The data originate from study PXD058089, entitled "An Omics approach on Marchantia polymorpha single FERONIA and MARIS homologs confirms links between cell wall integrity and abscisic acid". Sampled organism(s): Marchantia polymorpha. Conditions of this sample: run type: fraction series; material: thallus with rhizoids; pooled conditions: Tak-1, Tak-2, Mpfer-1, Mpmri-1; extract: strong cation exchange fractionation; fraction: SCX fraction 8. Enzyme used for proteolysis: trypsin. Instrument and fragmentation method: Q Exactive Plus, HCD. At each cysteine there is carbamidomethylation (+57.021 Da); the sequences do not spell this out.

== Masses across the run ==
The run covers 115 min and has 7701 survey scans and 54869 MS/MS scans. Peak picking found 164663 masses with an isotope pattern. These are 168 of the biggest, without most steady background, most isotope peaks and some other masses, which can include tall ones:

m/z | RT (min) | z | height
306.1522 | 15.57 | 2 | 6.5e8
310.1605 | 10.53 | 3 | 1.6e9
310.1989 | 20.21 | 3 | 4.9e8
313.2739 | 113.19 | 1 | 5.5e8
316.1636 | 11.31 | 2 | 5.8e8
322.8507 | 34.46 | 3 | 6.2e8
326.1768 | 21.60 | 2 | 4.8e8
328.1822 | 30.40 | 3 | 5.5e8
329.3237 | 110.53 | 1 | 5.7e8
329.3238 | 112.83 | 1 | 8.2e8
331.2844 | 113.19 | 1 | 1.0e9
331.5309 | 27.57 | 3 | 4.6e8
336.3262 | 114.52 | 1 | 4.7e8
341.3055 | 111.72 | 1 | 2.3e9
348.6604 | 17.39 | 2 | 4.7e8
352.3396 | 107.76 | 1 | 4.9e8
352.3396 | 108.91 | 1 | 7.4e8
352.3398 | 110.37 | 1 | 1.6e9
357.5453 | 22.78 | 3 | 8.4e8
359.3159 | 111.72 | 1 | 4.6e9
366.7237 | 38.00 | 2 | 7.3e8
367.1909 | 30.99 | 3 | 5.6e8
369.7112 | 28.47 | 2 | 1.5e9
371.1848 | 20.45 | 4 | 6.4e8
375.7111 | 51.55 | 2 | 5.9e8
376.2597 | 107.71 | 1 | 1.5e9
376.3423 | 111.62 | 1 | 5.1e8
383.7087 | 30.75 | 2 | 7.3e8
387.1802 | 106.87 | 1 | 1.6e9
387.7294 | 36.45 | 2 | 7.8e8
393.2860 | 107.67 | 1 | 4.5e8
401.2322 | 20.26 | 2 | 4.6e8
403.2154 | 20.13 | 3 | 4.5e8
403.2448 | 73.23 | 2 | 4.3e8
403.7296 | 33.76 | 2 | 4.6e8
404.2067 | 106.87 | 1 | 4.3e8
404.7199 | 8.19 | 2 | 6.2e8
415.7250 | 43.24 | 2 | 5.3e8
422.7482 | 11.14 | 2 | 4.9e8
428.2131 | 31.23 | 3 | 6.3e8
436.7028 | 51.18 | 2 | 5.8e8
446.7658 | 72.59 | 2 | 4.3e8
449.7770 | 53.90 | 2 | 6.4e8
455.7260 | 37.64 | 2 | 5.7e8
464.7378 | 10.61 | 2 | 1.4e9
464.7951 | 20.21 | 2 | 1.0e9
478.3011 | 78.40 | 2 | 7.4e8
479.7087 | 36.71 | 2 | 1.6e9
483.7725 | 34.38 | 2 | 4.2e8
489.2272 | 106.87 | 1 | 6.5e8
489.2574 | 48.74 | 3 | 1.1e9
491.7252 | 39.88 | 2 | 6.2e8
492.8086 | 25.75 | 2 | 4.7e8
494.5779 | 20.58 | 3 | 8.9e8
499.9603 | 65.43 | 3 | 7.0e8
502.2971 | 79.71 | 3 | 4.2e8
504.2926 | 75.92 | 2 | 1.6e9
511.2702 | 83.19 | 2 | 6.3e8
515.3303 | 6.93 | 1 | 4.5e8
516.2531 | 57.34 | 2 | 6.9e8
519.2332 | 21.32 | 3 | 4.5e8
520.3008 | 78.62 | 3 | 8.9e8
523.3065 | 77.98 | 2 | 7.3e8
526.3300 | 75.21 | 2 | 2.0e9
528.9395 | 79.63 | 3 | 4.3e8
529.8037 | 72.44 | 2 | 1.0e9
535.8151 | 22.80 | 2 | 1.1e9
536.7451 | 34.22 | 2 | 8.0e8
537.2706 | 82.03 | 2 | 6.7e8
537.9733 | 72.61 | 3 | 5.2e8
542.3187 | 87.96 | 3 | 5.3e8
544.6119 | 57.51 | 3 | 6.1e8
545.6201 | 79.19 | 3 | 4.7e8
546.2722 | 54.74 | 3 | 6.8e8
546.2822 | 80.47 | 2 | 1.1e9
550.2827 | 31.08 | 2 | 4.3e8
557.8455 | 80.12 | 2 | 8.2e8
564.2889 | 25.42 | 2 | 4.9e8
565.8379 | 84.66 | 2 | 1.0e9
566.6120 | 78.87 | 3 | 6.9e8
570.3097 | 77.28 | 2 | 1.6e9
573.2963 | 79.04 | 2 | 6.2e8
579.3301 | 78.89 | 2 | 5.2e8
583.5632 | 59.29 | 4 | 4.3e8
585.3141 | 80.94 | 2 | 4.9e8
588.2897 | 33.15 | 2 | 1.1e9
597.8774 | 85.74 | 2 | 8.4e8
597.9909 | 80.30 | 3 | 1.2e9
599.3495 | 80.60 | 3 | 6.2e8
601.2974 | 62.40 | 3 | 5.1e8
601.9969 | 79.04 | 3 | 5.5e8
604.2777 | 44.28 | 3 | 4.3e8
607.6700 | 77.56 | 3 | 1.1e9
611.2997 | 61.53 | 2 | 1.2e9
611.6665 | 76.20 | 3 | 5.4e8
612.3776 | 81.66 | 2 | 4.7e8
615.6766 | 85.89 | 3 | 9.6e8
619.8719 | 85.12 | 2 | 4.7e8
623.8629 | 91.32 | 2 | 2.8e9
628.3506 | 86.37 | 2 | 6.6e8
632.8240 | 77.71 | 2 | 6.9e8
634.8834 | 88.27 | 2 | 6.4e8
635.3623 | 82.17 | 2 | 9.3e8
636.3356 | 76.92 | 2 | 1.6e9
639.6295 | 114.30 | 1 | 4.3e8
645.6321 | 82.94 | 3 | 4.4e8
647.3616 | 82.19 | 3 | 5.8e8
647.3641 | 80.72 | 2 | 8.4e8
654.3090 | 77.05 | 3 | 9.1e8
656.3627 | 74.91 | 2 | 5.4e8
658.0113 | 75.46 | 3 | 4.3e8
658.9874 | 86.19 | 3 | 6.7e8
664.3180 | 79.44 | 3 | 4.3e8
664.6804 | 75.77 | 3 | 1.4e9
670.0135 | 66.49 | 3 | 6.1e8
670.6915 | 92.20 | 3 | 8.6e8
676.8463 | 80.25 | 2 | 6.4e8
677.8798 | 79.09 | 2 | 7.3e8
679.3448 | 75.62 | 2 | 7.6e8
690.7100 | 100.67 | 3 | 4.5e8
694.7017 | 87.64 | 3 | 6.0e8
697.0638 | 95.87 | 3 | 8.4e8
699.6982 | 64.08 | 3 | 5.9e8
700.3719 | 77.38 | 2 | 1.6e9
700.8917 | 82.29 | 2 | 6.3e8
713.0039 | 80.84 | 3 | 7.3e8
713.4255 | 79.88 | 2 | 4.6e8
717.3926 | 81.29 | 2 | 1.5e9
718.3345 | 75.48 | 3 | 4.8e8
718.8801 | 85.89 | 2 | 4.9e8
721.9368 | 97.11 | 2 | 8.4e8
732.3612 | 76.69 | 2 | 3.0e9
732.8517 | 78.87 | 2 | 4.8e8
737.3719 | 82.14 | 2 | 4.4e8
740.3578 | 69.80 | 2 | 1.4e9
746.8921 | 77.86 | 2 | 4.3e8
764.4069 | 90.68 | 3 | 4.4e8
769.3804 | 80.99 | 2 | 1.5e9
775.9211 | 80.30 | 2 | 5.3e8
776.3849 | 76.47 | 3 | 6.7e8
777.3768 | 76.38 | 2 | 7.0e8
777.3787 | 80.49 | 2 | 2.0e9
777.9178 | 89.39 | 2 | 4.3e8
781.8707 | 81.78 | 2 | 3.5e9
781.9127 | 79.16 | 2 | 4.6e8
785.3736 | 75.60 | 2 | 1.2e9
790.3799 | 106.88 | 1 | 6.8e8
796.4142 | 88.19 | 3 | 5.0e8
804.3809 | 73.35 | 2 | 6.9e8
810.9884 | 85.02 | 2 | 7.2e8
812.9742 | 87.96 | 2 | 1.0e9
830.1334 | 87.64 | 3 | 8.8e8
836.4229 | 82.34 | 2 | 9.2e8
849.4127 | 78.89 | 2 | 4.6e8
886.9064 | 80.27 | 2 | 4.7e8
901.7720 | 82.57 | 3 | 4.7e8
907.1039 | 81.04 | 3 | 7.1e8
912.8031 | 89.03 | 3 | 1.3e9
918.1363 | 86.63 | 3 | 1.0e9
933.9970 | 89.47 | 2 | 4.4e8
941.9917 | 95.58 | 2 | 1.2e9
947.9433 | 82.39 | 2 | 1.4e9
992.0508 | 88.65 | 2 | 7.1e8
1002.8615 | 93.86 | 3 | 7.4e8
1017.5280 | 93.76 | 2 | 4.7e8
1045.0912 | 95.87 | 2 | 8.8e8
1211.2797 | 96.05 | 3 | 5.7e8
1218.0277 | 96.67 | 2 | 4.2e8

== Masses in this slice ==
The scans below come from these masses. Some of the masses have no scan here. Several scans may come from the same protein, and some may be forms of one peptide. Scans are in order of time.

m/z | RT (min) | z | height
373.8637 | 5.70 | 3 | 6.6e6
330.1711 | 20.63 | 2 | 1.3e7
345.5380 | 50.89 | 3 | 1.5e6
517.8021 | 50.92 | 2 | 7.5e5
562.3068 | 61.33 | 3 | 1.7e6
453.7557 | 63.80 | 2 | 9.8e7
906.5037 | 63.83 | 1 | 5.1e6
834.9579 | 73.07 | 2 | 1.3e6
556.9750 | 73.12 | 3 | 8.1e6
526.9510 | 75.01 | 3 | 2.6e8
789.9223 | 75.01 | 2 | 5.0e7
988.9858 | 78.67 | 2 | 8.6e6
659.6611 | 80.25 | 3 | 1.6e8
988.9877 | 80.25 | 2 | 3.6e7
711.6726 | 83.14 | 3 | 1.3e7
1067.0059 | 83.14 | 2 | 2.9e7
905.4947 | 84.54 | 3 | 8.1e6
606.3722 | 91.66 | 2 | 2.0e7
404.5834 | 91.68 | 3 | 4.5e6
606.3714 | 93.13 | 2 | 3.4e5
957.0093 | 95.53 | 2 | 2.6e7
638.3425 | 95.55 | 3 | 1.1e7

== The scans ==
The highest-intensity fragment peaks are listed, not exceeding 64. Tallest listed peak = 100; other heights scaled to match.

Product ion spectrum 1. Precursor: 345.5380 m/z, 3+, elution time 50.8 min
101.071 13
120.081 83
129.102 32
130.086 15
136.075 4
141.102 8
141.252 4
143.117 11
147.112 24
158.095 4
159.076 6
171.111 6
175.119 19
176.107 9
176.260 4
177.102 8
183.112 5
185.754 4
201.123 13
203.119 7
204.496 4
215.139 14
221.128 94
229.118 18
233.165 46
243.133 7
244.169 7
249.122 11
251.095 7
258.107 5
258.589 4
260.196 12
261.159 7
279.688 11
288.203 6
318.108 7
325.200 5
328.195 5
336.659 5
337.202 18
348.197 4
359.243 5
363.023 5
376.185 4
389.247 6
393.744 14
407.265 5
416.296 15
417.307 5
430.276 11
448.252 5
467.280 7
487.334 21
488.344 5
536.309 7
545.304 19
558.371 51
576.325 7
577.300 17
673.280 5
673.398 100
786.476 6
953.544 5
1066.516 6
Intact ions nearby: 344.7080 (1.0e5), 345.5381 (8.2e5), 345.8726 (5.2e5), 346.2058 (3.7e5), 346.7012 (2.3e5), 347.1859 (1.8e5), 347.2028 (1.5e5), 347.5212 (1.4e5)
Marked peaks: y1 +K at 147.112, y3 +IR at 416.296, y4 +A at 487.334, y4 2+ at 244.169, y5 +A at 558.371, y5 2+ at 279.688, y6 +D at 673.398, y6 2+ at 337.202, y7 +I at 786.476, y7 2+ at 393.744, y8 2+ +F at 467.280, b2 +TF at 249.122, y1-H2O at 129.102, y1-NH3 at 130.086, y6-H2O 2+ at 328.195, a2 at 221.128, int ID-CO at 201.123, int ID at 229.118, int FI-CO at 233.165, int DAA at 258.107, int FI at 261.159, int FID at 376.185, F immonium at 120.081
Sequence: TFIDAAIRK - high, 98%

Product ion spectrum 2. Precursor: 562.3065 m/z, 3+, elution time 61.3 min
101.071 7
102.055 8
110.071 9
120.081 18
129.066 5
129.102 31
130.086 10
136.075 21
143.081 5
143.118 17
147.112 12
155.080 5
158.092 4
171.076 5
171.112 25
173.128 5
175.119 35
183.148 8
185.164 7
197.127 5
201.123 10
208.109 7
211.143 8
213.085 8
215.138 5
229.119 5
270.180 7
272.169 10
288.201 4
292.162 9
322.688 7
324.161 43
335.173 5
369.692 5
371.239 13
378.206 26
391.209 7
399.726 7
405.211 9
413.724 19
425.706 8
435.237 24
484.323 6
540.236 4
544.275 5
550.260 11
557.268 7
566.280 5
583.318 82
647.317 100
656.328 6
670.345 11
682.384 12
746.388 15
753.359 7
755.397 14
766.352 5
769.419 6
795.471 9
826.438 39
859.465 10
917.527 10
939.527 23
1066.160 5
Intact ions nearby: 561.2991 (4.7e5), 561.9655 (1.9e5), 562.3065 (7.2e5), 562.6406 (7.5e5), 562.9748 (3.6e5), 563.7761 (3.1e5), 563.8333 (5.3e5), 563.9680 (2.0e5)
Marked peaks: y1 +R at 175.119, y3 +LM[Oxidation] at 435.237, y4 +D at 550.260, y5 +P at 647.317, y5 2+ at 324.161, y6 +V at 746.388, y7 +L at 859.465, b2 +VA at 171.112, b3 +V at 270.180, b7 at 755.397, b7 2+ at 378.206, b8 +A at 826.438, b8 2+ at 413.724, b9 +L at 939.527, b13 2+ at 682.384, y1-NH3 at 158.092, y3-CH4SO at 371.239, y5-CH4SO at 583.318, y5-CH4SO 2+ at 292.162, y7-CH4SO at 795.471, b7-NH3 2+ at 369.692, b8-NH3 2+ at 405.211, a2 at 143.118, int VP at 197.127, int DL-CO at 201.123, int PD at 213.085, int DL at 229.119, Q immonium at 101.071
Sequence: VAVKDNQALVPDLM[Oxidation]R - high, 99%

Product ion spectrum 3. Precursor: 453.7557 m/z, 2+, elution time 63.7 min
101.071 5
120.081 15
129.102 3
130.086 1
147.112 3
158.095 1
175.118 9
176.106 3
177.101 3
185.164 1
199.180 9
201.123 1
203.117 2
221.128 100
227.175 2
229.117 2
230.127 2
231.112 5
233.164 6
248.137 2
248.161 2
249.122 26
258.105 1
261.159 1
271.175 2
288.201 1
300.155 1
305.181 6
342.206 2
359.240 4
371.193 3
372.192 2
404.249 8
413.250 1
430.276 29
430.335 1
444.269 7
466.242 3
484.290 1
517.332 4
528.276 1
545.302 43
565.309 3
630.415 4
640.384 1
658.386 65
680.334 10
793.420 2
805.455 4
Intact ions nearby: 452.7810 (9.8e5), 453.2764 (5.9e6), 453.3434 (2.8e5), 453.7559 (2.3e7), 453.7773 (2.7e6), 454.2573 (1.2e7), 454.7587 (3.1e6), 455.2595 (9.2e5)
Relative to scan 1, the neutral mass is about 128.10 Da lighter. Recurring here: scan 1's b2. Shifted by that mass: scan 1's y3 to 288.201 (y2 here), y4 to 359.240 (y3 here), y5 to 430.276 (y4 here), y6 to 545.302 (y5 here), y7 to 658.386 (y6 here).
Marked peaks: y1 +R at 175.118, y2 +I at 288.201, y3 +A at 359.240, y4 +A at 430.276, y5 +D at 545.302, y6 +I at 658.386, y7 +F at 805.455, b2 +TF at 249.122, y2-NH3 at 271.175, y4-NH3 at 413.250, y5-NH3 at 528.276, b2-H2O at 231.112, a2 at 221.128, int ID-CO at 201.123, int ID at 229.117, int FI-CO at 233.164, int FI at 261.159, int IDA at 300.155, int IDAA at 371.193, F immonium at 120.081
Sequence: TFIDAAIR - high, 99%
Likely also present: QFLIVGTK/2 at m/z 453.28, with y1 at 147.112, y2 at 248.161, y3 at 305.181, y4 at 404.249, y5 at 517.332, y6 at 630.415

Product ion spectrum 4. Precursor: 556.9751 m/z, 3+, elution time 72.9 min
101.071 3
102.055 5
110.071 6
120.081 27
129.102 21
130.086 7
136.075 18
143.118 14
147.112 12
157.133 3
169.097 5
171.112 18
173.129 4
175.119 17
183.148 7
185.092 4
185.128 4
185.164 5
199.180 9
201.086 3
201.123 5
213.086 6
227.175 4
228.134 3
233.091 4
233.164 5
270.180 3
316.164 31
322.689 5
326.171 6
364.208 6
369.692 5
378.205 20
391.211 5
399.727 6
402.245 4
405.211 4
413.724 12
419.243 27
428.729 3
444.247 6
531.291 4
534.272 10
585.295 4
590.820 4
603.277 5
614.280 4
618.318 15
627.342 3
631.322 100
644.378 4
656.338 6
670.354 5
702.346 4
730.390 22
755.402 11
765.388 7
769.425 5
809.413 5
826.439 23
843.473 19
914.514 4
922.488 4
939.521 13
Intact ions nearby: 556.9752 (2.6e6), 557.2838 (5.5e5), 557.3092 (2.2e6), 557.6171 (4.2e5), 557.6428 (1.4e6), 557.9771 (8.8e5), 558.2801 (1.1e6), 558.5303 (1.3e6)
Relative to scan 2, the neutral mass is about 15.99 Da lighter. Recurring here: that scan's b2, b3, b7, b7 2+, b8, b8 2+, b9 and y1. Moved by the same mass, divided by the ion's charge: scan 2's y3 to 419.243, y4 to 534.272, y5 to 631.322, y5 2+ to 316.164, y6 to 730.390.
Marked peaks: y1 +R at 175.119, y3 +LM at 419.243, y4 +D at 534.272, y5 +P at 631.322, y5 2+ at 316.164, y6 +V at 730.390, y7 +L at 843.473, y8 +A at 914.514, b2 +VA at 171.112, b3 +V at 270.180, b6 +KDN at 627.342, b7 +Q at 755.402, b7 2+ at 378.205, b8 +A at 826.439, b8 2+ at 413.724, b9 +L at 939.521, b7-NH3 2+ at 369.692, b8-NH3 at 809.413, b8-NH3 2+ at 405.211, b9-NH3 at 922.488, a2 at 143.118, int AL-CO at 157.133, int PD-CO at 185.092, int AL at 185.128, int PD at 213.086, int PDL at 326.171, Q immonium at 101.071
Sequence: VAVKDNQALVPDLMR - high, 99%

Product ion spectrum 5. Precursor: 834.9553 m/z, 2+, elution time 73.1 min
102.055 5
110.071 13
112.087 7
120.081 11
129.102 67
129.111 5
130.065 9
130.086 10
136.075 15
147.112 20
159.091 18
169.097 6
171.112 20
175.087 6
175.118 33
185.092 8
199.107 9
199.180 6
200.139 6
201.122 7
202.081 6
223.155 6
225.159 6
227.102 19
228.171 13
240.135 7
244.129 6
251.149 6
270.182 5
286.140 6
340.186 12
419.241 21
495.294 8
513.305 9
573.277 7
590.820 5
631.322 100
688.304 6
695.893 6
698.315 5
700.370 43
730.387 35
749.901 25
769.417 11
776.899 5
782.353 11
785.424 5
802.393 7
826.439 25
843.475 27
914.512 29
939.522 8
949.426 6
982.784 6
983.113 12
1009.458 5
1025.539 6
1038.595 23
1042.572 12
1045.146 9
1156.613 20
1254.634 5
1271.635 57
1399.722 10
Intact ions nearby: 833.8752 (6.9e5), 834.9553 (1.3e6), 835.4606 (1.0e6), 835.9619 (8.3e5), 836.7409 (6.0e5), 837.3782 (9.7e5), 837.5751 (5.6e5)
The same neutral mass as scan 4, in a different charge state and at about the same time. Recurring here: scan 4's b8, b9, y1, y3, y5, y6, y7 and y8.
Marked peaks: y1 +R at 175.118, y3 +LM at 419.241, y5 +PD at 631.322, y6 +V at 730.387, y7 +L at 843.475, y8 +A at 914.512, y9 +Q at 1042.572, y10 +N at 1156.613, y11 +D at 1271.635, y12 +K at 1399.722, y12 2+ at 700.370, y13 2+ +V at 749.901, y14 2+ +A at 785.424, b2 +VA at 171.112, b3 +V at 270.182, b5 +KD at 513.305, b8 +NQA at 826.439, b9 +L at 939.522, b10 +V at 1038.595, y9-NH3 at 1025.539, y14-NH3 2+ at 776.899, b5-H2O at 495.294, int VK at 228.171, int KD at 244.129, R-NH3 immonium at 112.087
Sequence: VAVKDNQALVPDLMR - high, 99%

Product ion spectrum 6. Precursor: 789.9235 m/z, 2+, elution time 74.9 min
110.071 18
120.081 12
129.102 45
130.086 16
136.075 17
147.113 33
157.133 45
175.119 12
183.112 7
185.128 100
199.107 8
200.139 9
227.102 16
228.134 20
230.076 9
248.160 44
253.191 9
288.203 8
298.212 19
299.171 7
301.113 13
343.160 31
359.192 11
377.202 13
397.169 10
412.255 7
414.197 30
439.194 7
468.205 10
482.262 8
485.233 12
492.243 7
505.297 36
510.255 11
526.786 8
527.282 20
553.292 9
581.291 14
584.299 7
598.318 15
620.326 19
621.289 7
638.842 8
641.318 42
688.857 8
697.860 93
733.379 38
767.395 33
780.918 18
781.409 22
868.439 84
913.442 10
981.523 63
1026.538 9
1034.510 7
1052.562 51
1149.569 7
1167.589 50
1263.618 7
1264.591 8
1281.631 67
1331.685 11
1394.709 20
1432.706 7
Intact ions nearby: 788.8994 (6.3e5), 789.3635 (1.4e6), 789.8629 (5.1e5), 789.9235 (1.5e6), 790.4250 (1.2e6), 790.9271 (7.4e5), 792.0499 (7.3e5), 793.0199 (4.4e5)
Marked peaks: y1 +K at 147.113, y2 +T at 248.160, y3 +E at 377.202, y4 +K at 505.297, y5 +D at 620.326, y6 +F at 767.395, y7 +T at 868.439, y8 +L at 981.523, y9 +A at 1052.562, y9 2+ at 526.786, y10 +D at 1167.589, y10 2+ at 584.299, y11 +N at 1281.631, y11 2+ at 641.318, y12 +L at 1394.709, y12 2+ at 697.860, y13 2+ +A at 733.379, b2 +LA at 185.128, b3 +L at 298.212, b4 +N at 412.255, b5 +D at 527.282, b6 +A at 598.318, b12 at 1331.685, y1-H2O at 129.102, y1-NH3 at 130.086, y3-H2O at 359.192, y8-H2O 2+ at 482.262, y10-H2O at 1149.569, y11-H2O at 1263.618, y12-H2O 2+ at 688.857, b5-NH3 at 510.255, b6-NH3 at 581.291, a2 at 157.133, parent-H2O 2+ at 780.918, parent-NH3 2+ at 781.409, int LN-CO at 200.139, int LN at 228.134, int ND at 230.076, int ALN at 299.171, int NDA at 301.113, int LND at 343.160, int ALND at 414.197, int TFDK at 492.243, F immonium at 120.081
Sequence: LALNDALTFDKETK - high, 99%

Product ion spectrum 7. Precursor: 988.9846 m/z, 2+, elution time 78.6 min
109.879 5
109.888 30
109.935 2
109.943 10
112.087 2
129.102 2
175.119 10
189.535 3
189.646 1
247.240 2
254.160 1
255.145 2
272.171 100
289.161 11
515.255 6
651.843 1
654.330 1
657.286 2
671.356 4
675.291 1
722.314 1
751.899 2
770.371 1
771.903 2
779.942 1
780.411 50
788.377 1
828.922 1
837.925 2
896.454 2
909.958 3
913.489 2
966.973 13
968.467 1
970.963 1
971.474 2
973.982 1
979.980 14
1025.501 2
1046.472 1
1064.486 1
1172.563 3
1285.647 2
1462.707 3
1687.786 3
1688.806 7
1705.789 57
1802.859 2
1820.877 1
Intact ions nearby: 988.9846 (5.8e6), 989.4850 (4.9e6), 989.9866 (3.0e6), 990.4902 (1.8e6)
Marked peaks: y1 +R at 175.119, y2 +N at 289.161, y4 +PE at 515.255, y5 +R at 671.356, y7 +LE at 913.489, y10 2+ +LFE at 651.843, y12 2+ +SI at 751.899, y13 2+ +G at 780.411, y14 2+ +N[Deamidated] at 837.925, y16 2+ +GS at 909.958, b8 at 675.291, b9 +L at 788.377, b11 +FE at 1064.486, b14 +LER at 1462.707, b16 +PE at 1688.806, b17 +N at 1802.859, y5-NH3 at 654.330, y7-NH3 at 896.454, y8-NH3 at 1025.501, y9-NH3 at 1172.563, y10-NH3 at 1285.647, y13-NH3 2+ at 771.903, y14-H2O 2+ at 828.922, b8-H2O at 657.286, b9-H2O at 770.371, b11-H2O at 1046.472, parent-H2O 2+ at 979.980, R-NH3 immonium at 112.087
Sequence: TGGSN[Deamidated]GSILFELERPENR - high, 99%

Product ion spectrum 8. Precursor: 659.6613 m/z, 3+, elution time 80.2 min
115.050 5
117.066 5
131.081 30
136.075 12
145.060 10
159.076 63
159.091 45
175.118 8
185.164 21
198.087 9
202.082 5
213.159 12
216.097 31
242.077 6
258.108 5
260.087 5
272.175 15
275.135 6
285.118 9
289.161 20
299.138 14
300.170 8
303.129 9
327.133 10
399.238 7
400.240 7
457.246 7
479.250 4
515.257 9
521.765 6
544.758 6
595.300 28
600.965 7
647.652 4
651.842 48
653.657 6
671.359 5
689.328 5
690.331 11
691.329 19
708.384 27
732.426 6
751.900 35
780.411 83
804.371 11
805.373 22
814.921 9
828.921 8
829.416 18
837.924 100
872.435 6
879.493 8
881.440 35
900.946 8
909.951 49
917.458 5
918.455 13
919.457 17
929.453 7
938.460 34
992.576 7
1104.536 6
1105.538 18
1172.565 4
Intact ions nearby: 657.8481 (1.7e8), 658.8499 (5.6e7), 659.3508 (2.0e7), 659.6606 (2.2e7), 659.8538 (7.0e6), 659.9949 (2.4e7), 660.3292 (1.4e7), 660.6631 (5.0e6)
Same neutral mass as scan 7, at another charge, but 2 min later. Shared peaks include scan 7's y2, y4, y5, y10 2+, y12 2+, y13 2+, y14 2+ and y16 2+.
Marked peaks: y1 +R at 175.118, y2 +N at 289.161, y4 +PE at 515.257, y5 +R at 671.359, y7 2+ +LE at 457.246, y8 2+ +E at 521.765, y9 2+ +F at 595.300, y10 2+ +L at 651.842, y11 2+ +I at 708.384, y12 2+ +S at 751.900, y13 2+ +G at 780.411, y14 2+ +N[Deamidated] at 837.924, y15 2+ +S at 881.440, y16 2+ +G at 909.951, y17 2+ +G at 938.460, b2 +TG at 159.076, b3 +G at 216.097, b4 +S at 303.129, y9-NH3 at 1172.565, y14-H2O 2+ at 828.921, y14-NH3 2+ at 829.416, y15-H2O 2+ at 872.435, y16-H2O 2+ at 900.946, y17-H2O 2+ at 929.453, b3-H2O at 198.087, b4-H2O at 285.118, a2 at 131.081, a4 at 275.135, parent-H2O 3+ at 653.657, int GG at 115.050, int GS-CO at 117.066, int GS at 145.060, int GGS at 202.082, int GSN[Deamidated]-H2O at 242.077, int GSN[Deamidated] at 260.087
Sequence: TGGSN[Deamidated]GSILFELERPENR - high, 99%

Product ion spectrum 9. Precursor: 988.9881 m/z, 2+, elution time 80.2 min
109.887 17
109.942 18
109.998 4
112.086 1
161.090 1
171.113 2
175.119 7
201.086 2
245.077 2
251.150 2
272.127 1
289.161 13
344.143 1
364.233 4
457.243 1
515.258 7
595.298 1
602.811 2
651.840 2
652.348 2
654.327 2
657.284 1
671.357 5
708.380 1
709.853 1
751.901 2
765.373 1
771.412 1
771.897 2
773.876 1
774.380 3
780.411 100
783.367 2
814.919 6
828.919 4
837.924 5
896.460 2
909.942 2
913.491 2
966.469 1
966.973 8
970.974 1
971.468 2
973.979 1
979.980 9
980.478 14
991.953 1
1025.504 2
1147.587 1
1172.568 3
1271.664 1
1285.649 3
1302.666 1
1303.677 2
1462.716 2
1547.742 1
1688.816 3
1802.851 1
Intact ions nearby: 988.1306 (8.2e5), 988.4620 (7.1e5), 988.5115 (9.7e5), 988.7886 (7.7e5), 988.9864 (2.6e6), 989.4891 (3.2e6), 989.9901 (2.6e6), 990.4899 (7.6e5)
Same neutral mass as scan 8, at another charge and at about the same time. The peaks in common include that scan's y5, y9 2+, y10 2+, y11 2+, y12 2+, y13 2+, y14 2+ and y16 2+.
Marked peaks: y1 +R at 175.119, y2 +N at 289.161, y4 +PE at 515.258, y5 +R at 671.357, y7 +LE at 913.491, y9 2+ +FE at 595.298, y10 +L at 1302.666, y10 2+ at 651.840, y11 2+ +I at 708.380, y12 2+ +S at 751.901, y13 2+ +G at 780.411, y14 2+ +N[Deamidated] at 837.924, y16 2+ +GS at 909.942, b14 at 1462.716, b16 +PE at 1688.816, b17 +N at 1802.851, y5-NH3 at 654.327, y6-NH3 at 783.367, y7-NH3 at 896.460, y8-NH3 at 1025.504, y9-NH3 at 1172.568, y10-NH3 at 1285.649, y13-H2O 2+ at 771.412, y13-NH3 2+ at 771.897, y14-H2O 2+ at 828.919, b8-H2O at 657.284, parent-H2O 2+ at 979.980, parent-NH3 2+ at 980.478, R-NH3 immonium at 112.086, y10 M+1 at 1303.677
Sequence: TGGSN[Deamidated]GSILFELERPENR - high, 99%

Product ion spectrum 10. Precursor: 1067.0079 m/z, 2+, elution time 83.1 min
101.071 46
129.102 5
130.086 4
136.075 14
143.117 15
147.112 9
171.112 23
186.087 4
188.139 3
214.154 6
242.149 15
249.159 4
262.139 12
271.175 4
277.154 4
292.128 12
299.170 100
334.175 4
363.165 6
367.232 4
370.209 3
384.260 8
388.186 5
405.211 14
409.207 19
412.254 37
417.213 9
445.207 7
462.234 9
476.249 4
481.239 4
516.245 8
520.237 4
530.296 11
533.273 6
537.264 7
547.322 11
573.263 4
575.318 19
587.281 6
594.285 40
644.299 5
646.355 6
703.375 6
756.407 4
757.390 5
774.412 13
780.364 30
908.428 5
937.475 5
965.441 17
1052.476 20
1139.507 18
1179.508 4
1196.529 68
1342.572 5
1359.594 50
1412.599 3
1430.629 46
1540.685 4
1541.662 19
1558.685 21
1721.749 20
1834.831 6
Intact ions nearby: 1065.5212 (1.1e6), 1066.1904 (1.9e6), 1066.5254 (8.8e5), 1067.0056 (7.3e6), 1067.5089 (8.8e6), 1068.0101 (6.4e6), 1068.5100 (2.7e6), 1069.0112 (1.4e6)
Marked peaks: y1 +K at 147.112, y2 +D at 262.139, y3 +F at 409.207, y4 +Q at 537.264, y5 +G at 594.285, y6 +W at 780.364, y7 +Q at 908.428, y8 +G at 965.441, y9 +S at 1052.476, y10 +S at 1139.507, y11 +G at 1196.529, y12 +Y at 1359.594, y13 +A at 1430.629, y14 +Q at 1558.685, y15 +Y at 1721.749, y16 +L at 1834.831, b2 +GL at 171.112, b3 +Q at 299.170, b4 +L at 412.254, b5 +Y at 575.318, b6 +Q at 703.375, b7 +A at 774.412, b8 +Y at 937.475, y1-H2O at 129.102, y1-NH3 at 130.086, y4-NH3 at 520.237, y11-NH3 at 1179.508, y12-NH3 at 1342.572, y14-H2O at 1540.685, y14-NH3 at 1541.662, b7-H2O at 756.407, b7-NH3 at 757.390, a2 at 143.117, a3 at 271.175, a4 at 384.260, a5 at 547.322, int GQ at 186.087, int LQ-CO at 214.154, int LQ at 242.149, int LY-CO at 249.159, int LY at 277.154, int YQ at 292.128, int YQA at 363.165, int QLY at 405.211, int LYQA at 476.249, int QLYQ at 533.273, Q immonium at 101.071, Y immonium at 136.075
Sequence: GLQLYQAYGSSGQWGQFDK - high, 99%

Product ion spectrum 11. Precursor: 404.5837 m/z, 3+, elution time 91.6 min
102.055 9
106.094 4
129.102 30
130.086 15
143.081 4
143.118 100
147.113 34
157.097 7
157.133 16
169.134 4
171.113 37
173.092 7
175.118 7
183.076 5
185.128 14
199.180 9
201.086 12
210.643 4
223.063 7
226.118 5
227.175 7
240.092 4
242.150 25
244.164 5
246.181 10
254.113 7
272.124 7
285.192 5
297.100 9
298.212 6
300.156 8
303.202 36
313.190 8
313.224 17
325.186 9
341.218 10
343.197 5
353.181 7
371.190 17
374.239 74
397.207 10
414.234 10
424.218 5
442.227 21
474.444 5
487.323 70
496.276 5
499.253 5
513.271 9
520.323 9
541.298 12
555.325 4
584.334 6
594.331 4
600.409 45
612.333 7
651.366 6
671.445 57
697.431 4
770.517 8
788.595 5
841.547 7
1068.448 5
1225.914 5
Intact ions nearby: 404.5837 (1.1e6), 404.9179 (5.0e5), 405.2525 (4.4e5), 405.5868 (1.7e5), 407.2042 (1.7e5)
Marked peaks: y1 +K at 147.113, y2 +V at 246.181, y3 +G at 303.202, y4 +A at 374.239, y5 +L at 487.323, y5 2+ at 244.164, y6 +L at 600.409, y7 +A at 671.445, y8 +V at 770.517, y9 +A at 841.547, b2 +GL at 171.113, b3 +E at 300.156, b4 +A at 371.190, b5 +A at 442.227, b6 +V at 541.298, b7 +A at 612.333, y1-H2O at 129.102, y1-NH3 at 130.086, y3-H2O at 285.192, b4-H2O at 353.181, b5-H2O at 424.218, b7-H2O at 594.331, a2 at 143.118, a4 at 343.197, a5 at 414.234, int AA at 143.081, int GV at 157.097, int AL-CO at 157.133, int EA-CO at 173.092, int EA-H2O at 183.076, int AL at 185.128, int LL-CO at 199.180, int EA at 201.086, int LL at 227.175, int AAV at 242.150, int EAA-H2O at 254.113, int EAA at 272.124, int ALL at 298.212, int LAGV at 341.218, E immonium at 102.055
Sequence: GLEAAVALLAGVK - high, 99%

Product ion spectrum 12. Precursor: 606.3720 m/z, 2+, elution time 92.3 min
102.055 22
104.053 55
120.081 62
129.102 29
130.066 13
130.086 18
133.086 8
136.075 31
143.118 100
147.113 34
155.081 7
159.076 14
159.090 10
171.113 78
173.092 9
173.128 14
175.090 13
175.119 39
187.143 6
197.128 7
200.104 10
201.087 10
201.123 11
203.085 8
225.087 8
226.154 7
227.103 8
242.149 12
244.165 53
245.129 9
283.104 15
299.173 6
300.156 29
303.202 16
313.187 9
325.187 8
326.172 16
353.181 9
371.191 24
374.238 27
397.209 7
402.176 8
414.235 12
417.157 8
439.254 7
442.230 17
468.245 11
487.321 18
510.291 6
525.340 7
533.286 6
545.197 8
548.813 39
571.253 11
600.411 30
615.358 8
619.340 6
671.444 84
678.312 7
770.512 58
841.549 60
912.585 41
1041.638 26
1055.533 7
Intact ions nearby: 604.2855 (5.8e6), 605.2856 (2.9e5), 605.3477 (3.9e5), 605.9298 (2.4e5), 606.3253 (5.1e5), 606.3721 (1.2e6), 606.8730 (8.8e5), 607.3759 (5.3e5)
Same neutral mass as scan 11, in a different charge state. The peaks in common include scan 11's y1, y3, y4, y5, y6, y7, y8 and y9.
Marked peaks: y1 +K at 147.113, y3 +GV at 303.202, y4 +A at 374.238, y5 +L at 487.321, y6 +L at 600.411, y7 +A at 671.444, y8 +V at 770.512, y9 +A at 841.549, y10 +A at 912.585, y11 +E at 1041.638, b2 +GL at 171.113, b3 +E at 300.156, b4 +A at 371.191, b5 +A at 442.230, y1-H2O at 129.102, y1-NH3 at 130.086, b4-H2O at 353.181, a2 at 143.118, a5 at 414.235, int EA-CO at 173.092, int EA at 201.087, int AAV at 242.149, int AAVA at 313.187, E immonium at 102.055
Sequence: GLEAAVALLAGVK - high, 99%

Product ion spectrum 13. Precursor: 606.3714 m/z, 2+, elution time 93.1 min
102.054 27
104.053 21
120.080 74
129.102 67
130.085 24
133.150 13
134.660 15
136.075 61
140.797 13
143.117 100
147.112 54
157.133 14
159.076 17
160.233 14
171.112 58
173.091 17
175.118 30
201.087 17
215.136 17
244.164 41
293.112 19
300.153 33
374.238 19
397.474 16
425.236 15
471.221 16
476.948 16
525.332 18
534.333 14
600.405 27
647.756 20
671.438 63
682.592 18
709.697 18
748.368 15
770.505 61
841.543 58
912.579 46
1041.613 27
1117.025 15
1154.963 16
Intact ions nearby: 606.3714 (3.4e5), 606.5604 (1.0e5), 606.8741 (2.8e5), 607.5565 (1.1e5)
Same neutral mass as scan 11, in a different charge state, but 2 min later. Shared peaks include that scan's b2, b3, y1, y4, y6, y7, y8 and y9.
Marked peaks: y1 +K at 147.112, y4 +AGV at 374.238, y6 +LL at 600.405, y7 +A at 671.438, y8 +V at 770.505, y9 +A at 841.543, y10 +A at 912.579, y11 +E at 1041.613, b2 +GL at 171.112, b3 +E at 300.153, y1-H2O at 129.102, y1-NH3 at 130.085, a2 at 143.117, int EA-CO at 173.091, int EA at 201.087, E immonium at 102.054
Sequence: GLEAAVALLAGVK - high, 99%

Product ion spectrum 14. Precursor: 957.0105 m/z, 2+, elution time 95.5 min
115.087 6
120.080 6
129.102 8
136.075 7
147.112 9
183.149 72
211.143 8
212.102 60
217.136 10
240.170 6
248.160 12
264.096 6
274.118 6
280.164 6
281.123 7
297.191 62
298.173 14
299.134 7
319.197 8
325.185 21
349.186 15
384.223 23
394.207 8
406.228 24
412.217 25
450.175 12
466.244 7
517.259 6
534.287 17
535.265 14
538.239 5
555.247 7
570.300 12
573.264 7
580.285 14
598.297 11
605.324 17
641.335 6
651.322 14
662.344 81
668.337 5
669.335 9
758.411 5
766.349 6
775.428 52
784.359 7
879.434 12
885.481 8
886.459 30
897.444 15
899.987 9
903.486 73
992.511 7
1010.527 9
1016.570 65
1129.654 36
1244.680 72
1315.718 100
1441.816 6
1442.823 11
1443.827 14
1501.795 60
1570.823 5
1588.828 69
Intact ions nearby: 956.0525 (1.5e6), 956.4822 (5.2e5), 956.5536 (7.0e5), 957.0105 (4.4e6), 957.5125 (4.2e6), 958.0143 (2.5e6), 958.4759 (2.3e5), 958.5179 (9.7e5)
Marked peaks: y1 +K at 147.112, y2 +T at 248.160, y3 +A at 319.197, y4 +S at 406.228, y5 +Q at 534.287, y6 +A at 605.324, y7 +G at 662.344, y8 +L at 775.428, y9 +Q at 903.486, y10 +I at 1016.570, y11 +L at 1129.654, y12 +D at 1244.680, y13 +A at 1315.718, y14 +W at 1501.795, y15 +S at 1588.828, y17 2+ +PI at 899.987, b3 +GGP at 212.102, b4 +I at 325.185, b5 +S at 412.217, b6 +W at 598.297, b7 +A at 669.335, b8 +D at 784.359, b9 +L at 897.444, b10 +I at 1010.527, y1-H2O at 129.102, y5-NH3 at 517.259, y9-H2O at 885.481, y9-NH3 at 886.459, y15-H2O at 1570.823, b5-H2O at 394.207, b6-H2O at 580.285, b7-H2O at 651.322, b8-H2O at 766.349, b9-H2O at 879.434, b10-H2O at 992.511, a4 at 297.191, a5 at 384.223, a6 at 570.300, a7 at 641.335, int PI-CO at 183.149, int PI at 211.143, int SW at 274.118, int PIS-H2O at 280.164, int PIS at 298.173
Sequence: GGPISWADLIQLGAQSATK - high, 99%

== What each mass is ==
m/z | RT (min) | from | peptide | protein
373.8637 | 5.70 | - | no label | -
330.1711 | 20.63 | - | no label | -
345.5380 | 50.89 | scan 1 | TFIDAAIRK | Plant heme peroxidase family profile domain-containing protein (A0A176VI51)
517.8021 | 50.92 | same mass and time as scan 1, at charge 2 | TFIDAAIRK | Plant heme peroxidase family profile domain-containing protein (A0A176VI51)
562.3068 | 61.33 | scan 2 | VAVKDNQALVPDLM[Oxidation]R | Plant heme peroxidase family profile domain-containing protein (A0A176VI51)
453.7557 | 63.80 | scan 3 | TFIDAAIR | Plant heme peroxidase family profile domain-containing protein (A0A176VI51)
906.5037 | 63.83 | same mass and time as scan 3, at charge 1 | TFIDAAIR | Plant heme peroxidase family profile domain-containing protein (A0A176VI51)
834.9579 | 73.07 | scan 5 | VAVKDNQALVPDLMR | Plant heme peroxidase family profile domain-containing protein (A0A176VI51)
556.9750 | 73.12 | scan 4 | VAVKDNQALVPDLMR | Plant heme peroxidase family profile domain-containing protein (A0A176VI51)
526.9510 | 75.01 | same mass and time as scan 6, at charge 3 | LALNDALTFDKETK | Plant heme peroxidase family profile domain-containing protein (A0A176VI51)
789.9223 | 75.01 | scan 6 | LALNDALTFDKETK | Plant heme peroxidase family profile domain-containing protein (A0A176VI51)
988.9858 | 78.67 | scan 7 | TGGSN[Deamidated]GSILFELERPENR | Plant heme peroxidase family profile domain-containing protein (A0A176VI51)
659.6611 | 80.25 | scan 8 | TGGSN[Deamidated]GSILFELERPENR | Plant heme peroxidase family profile domain-containing protein (A0A176VI51)
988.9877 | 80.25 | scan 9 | TGGSN[Deamidated]GSILFELERPENR | Plant heme peroxidase family profile domain-containing protein (A0A176VI51)
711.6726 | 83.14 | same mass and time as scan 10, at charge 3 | GLQLYQAYGSSGQWGQFDK | Plant heme peroxidase family profile domain-containing protein (A0A176VI51)
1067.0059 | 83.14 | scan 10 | GLQLYQAYGSSGQWGQFDK | Plant heme peroxidase family profile domain-containing protein (A0A176VI51)
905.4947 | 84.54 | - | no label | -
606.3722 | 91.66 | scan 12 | GLEAAVALLAGVK | Plant heme peroxidase family profile domain-containing protein (A0A176VI51)
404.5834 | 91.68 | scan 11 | GLEAAVALLAGVK | Plant heme peroxidase family profile domain-containing protein (A0A176VI51)
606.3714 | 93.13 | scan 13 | GLEAAVALLAGVK | Plant heme peroxidase family profile domain-containing protein (A0A176VI51)
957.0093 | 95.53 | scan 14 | GGPISWADLIQLGAQSATK | Plant heme peroxidase family profile domain-containing protein (A0A176VI51)
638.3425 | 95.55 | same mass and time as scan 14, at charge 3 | GGPISWADLIQLGAQSATK | Plant heme peroxidase family profile domain-containing protein (A0A176VI51)

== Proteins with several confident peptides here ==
- Scans 1, 2, 3, 4, 5, 6, 7, 8, 9, 10, 11, 12, 13 and 14: 8 peptides of Plant heme peroxidase family profile domain-containing protein (AXG93_154s1120, A0A176VI51). These scans cover residues 109-168, 177-195, 197-205 and 213-231 of its 483 residues.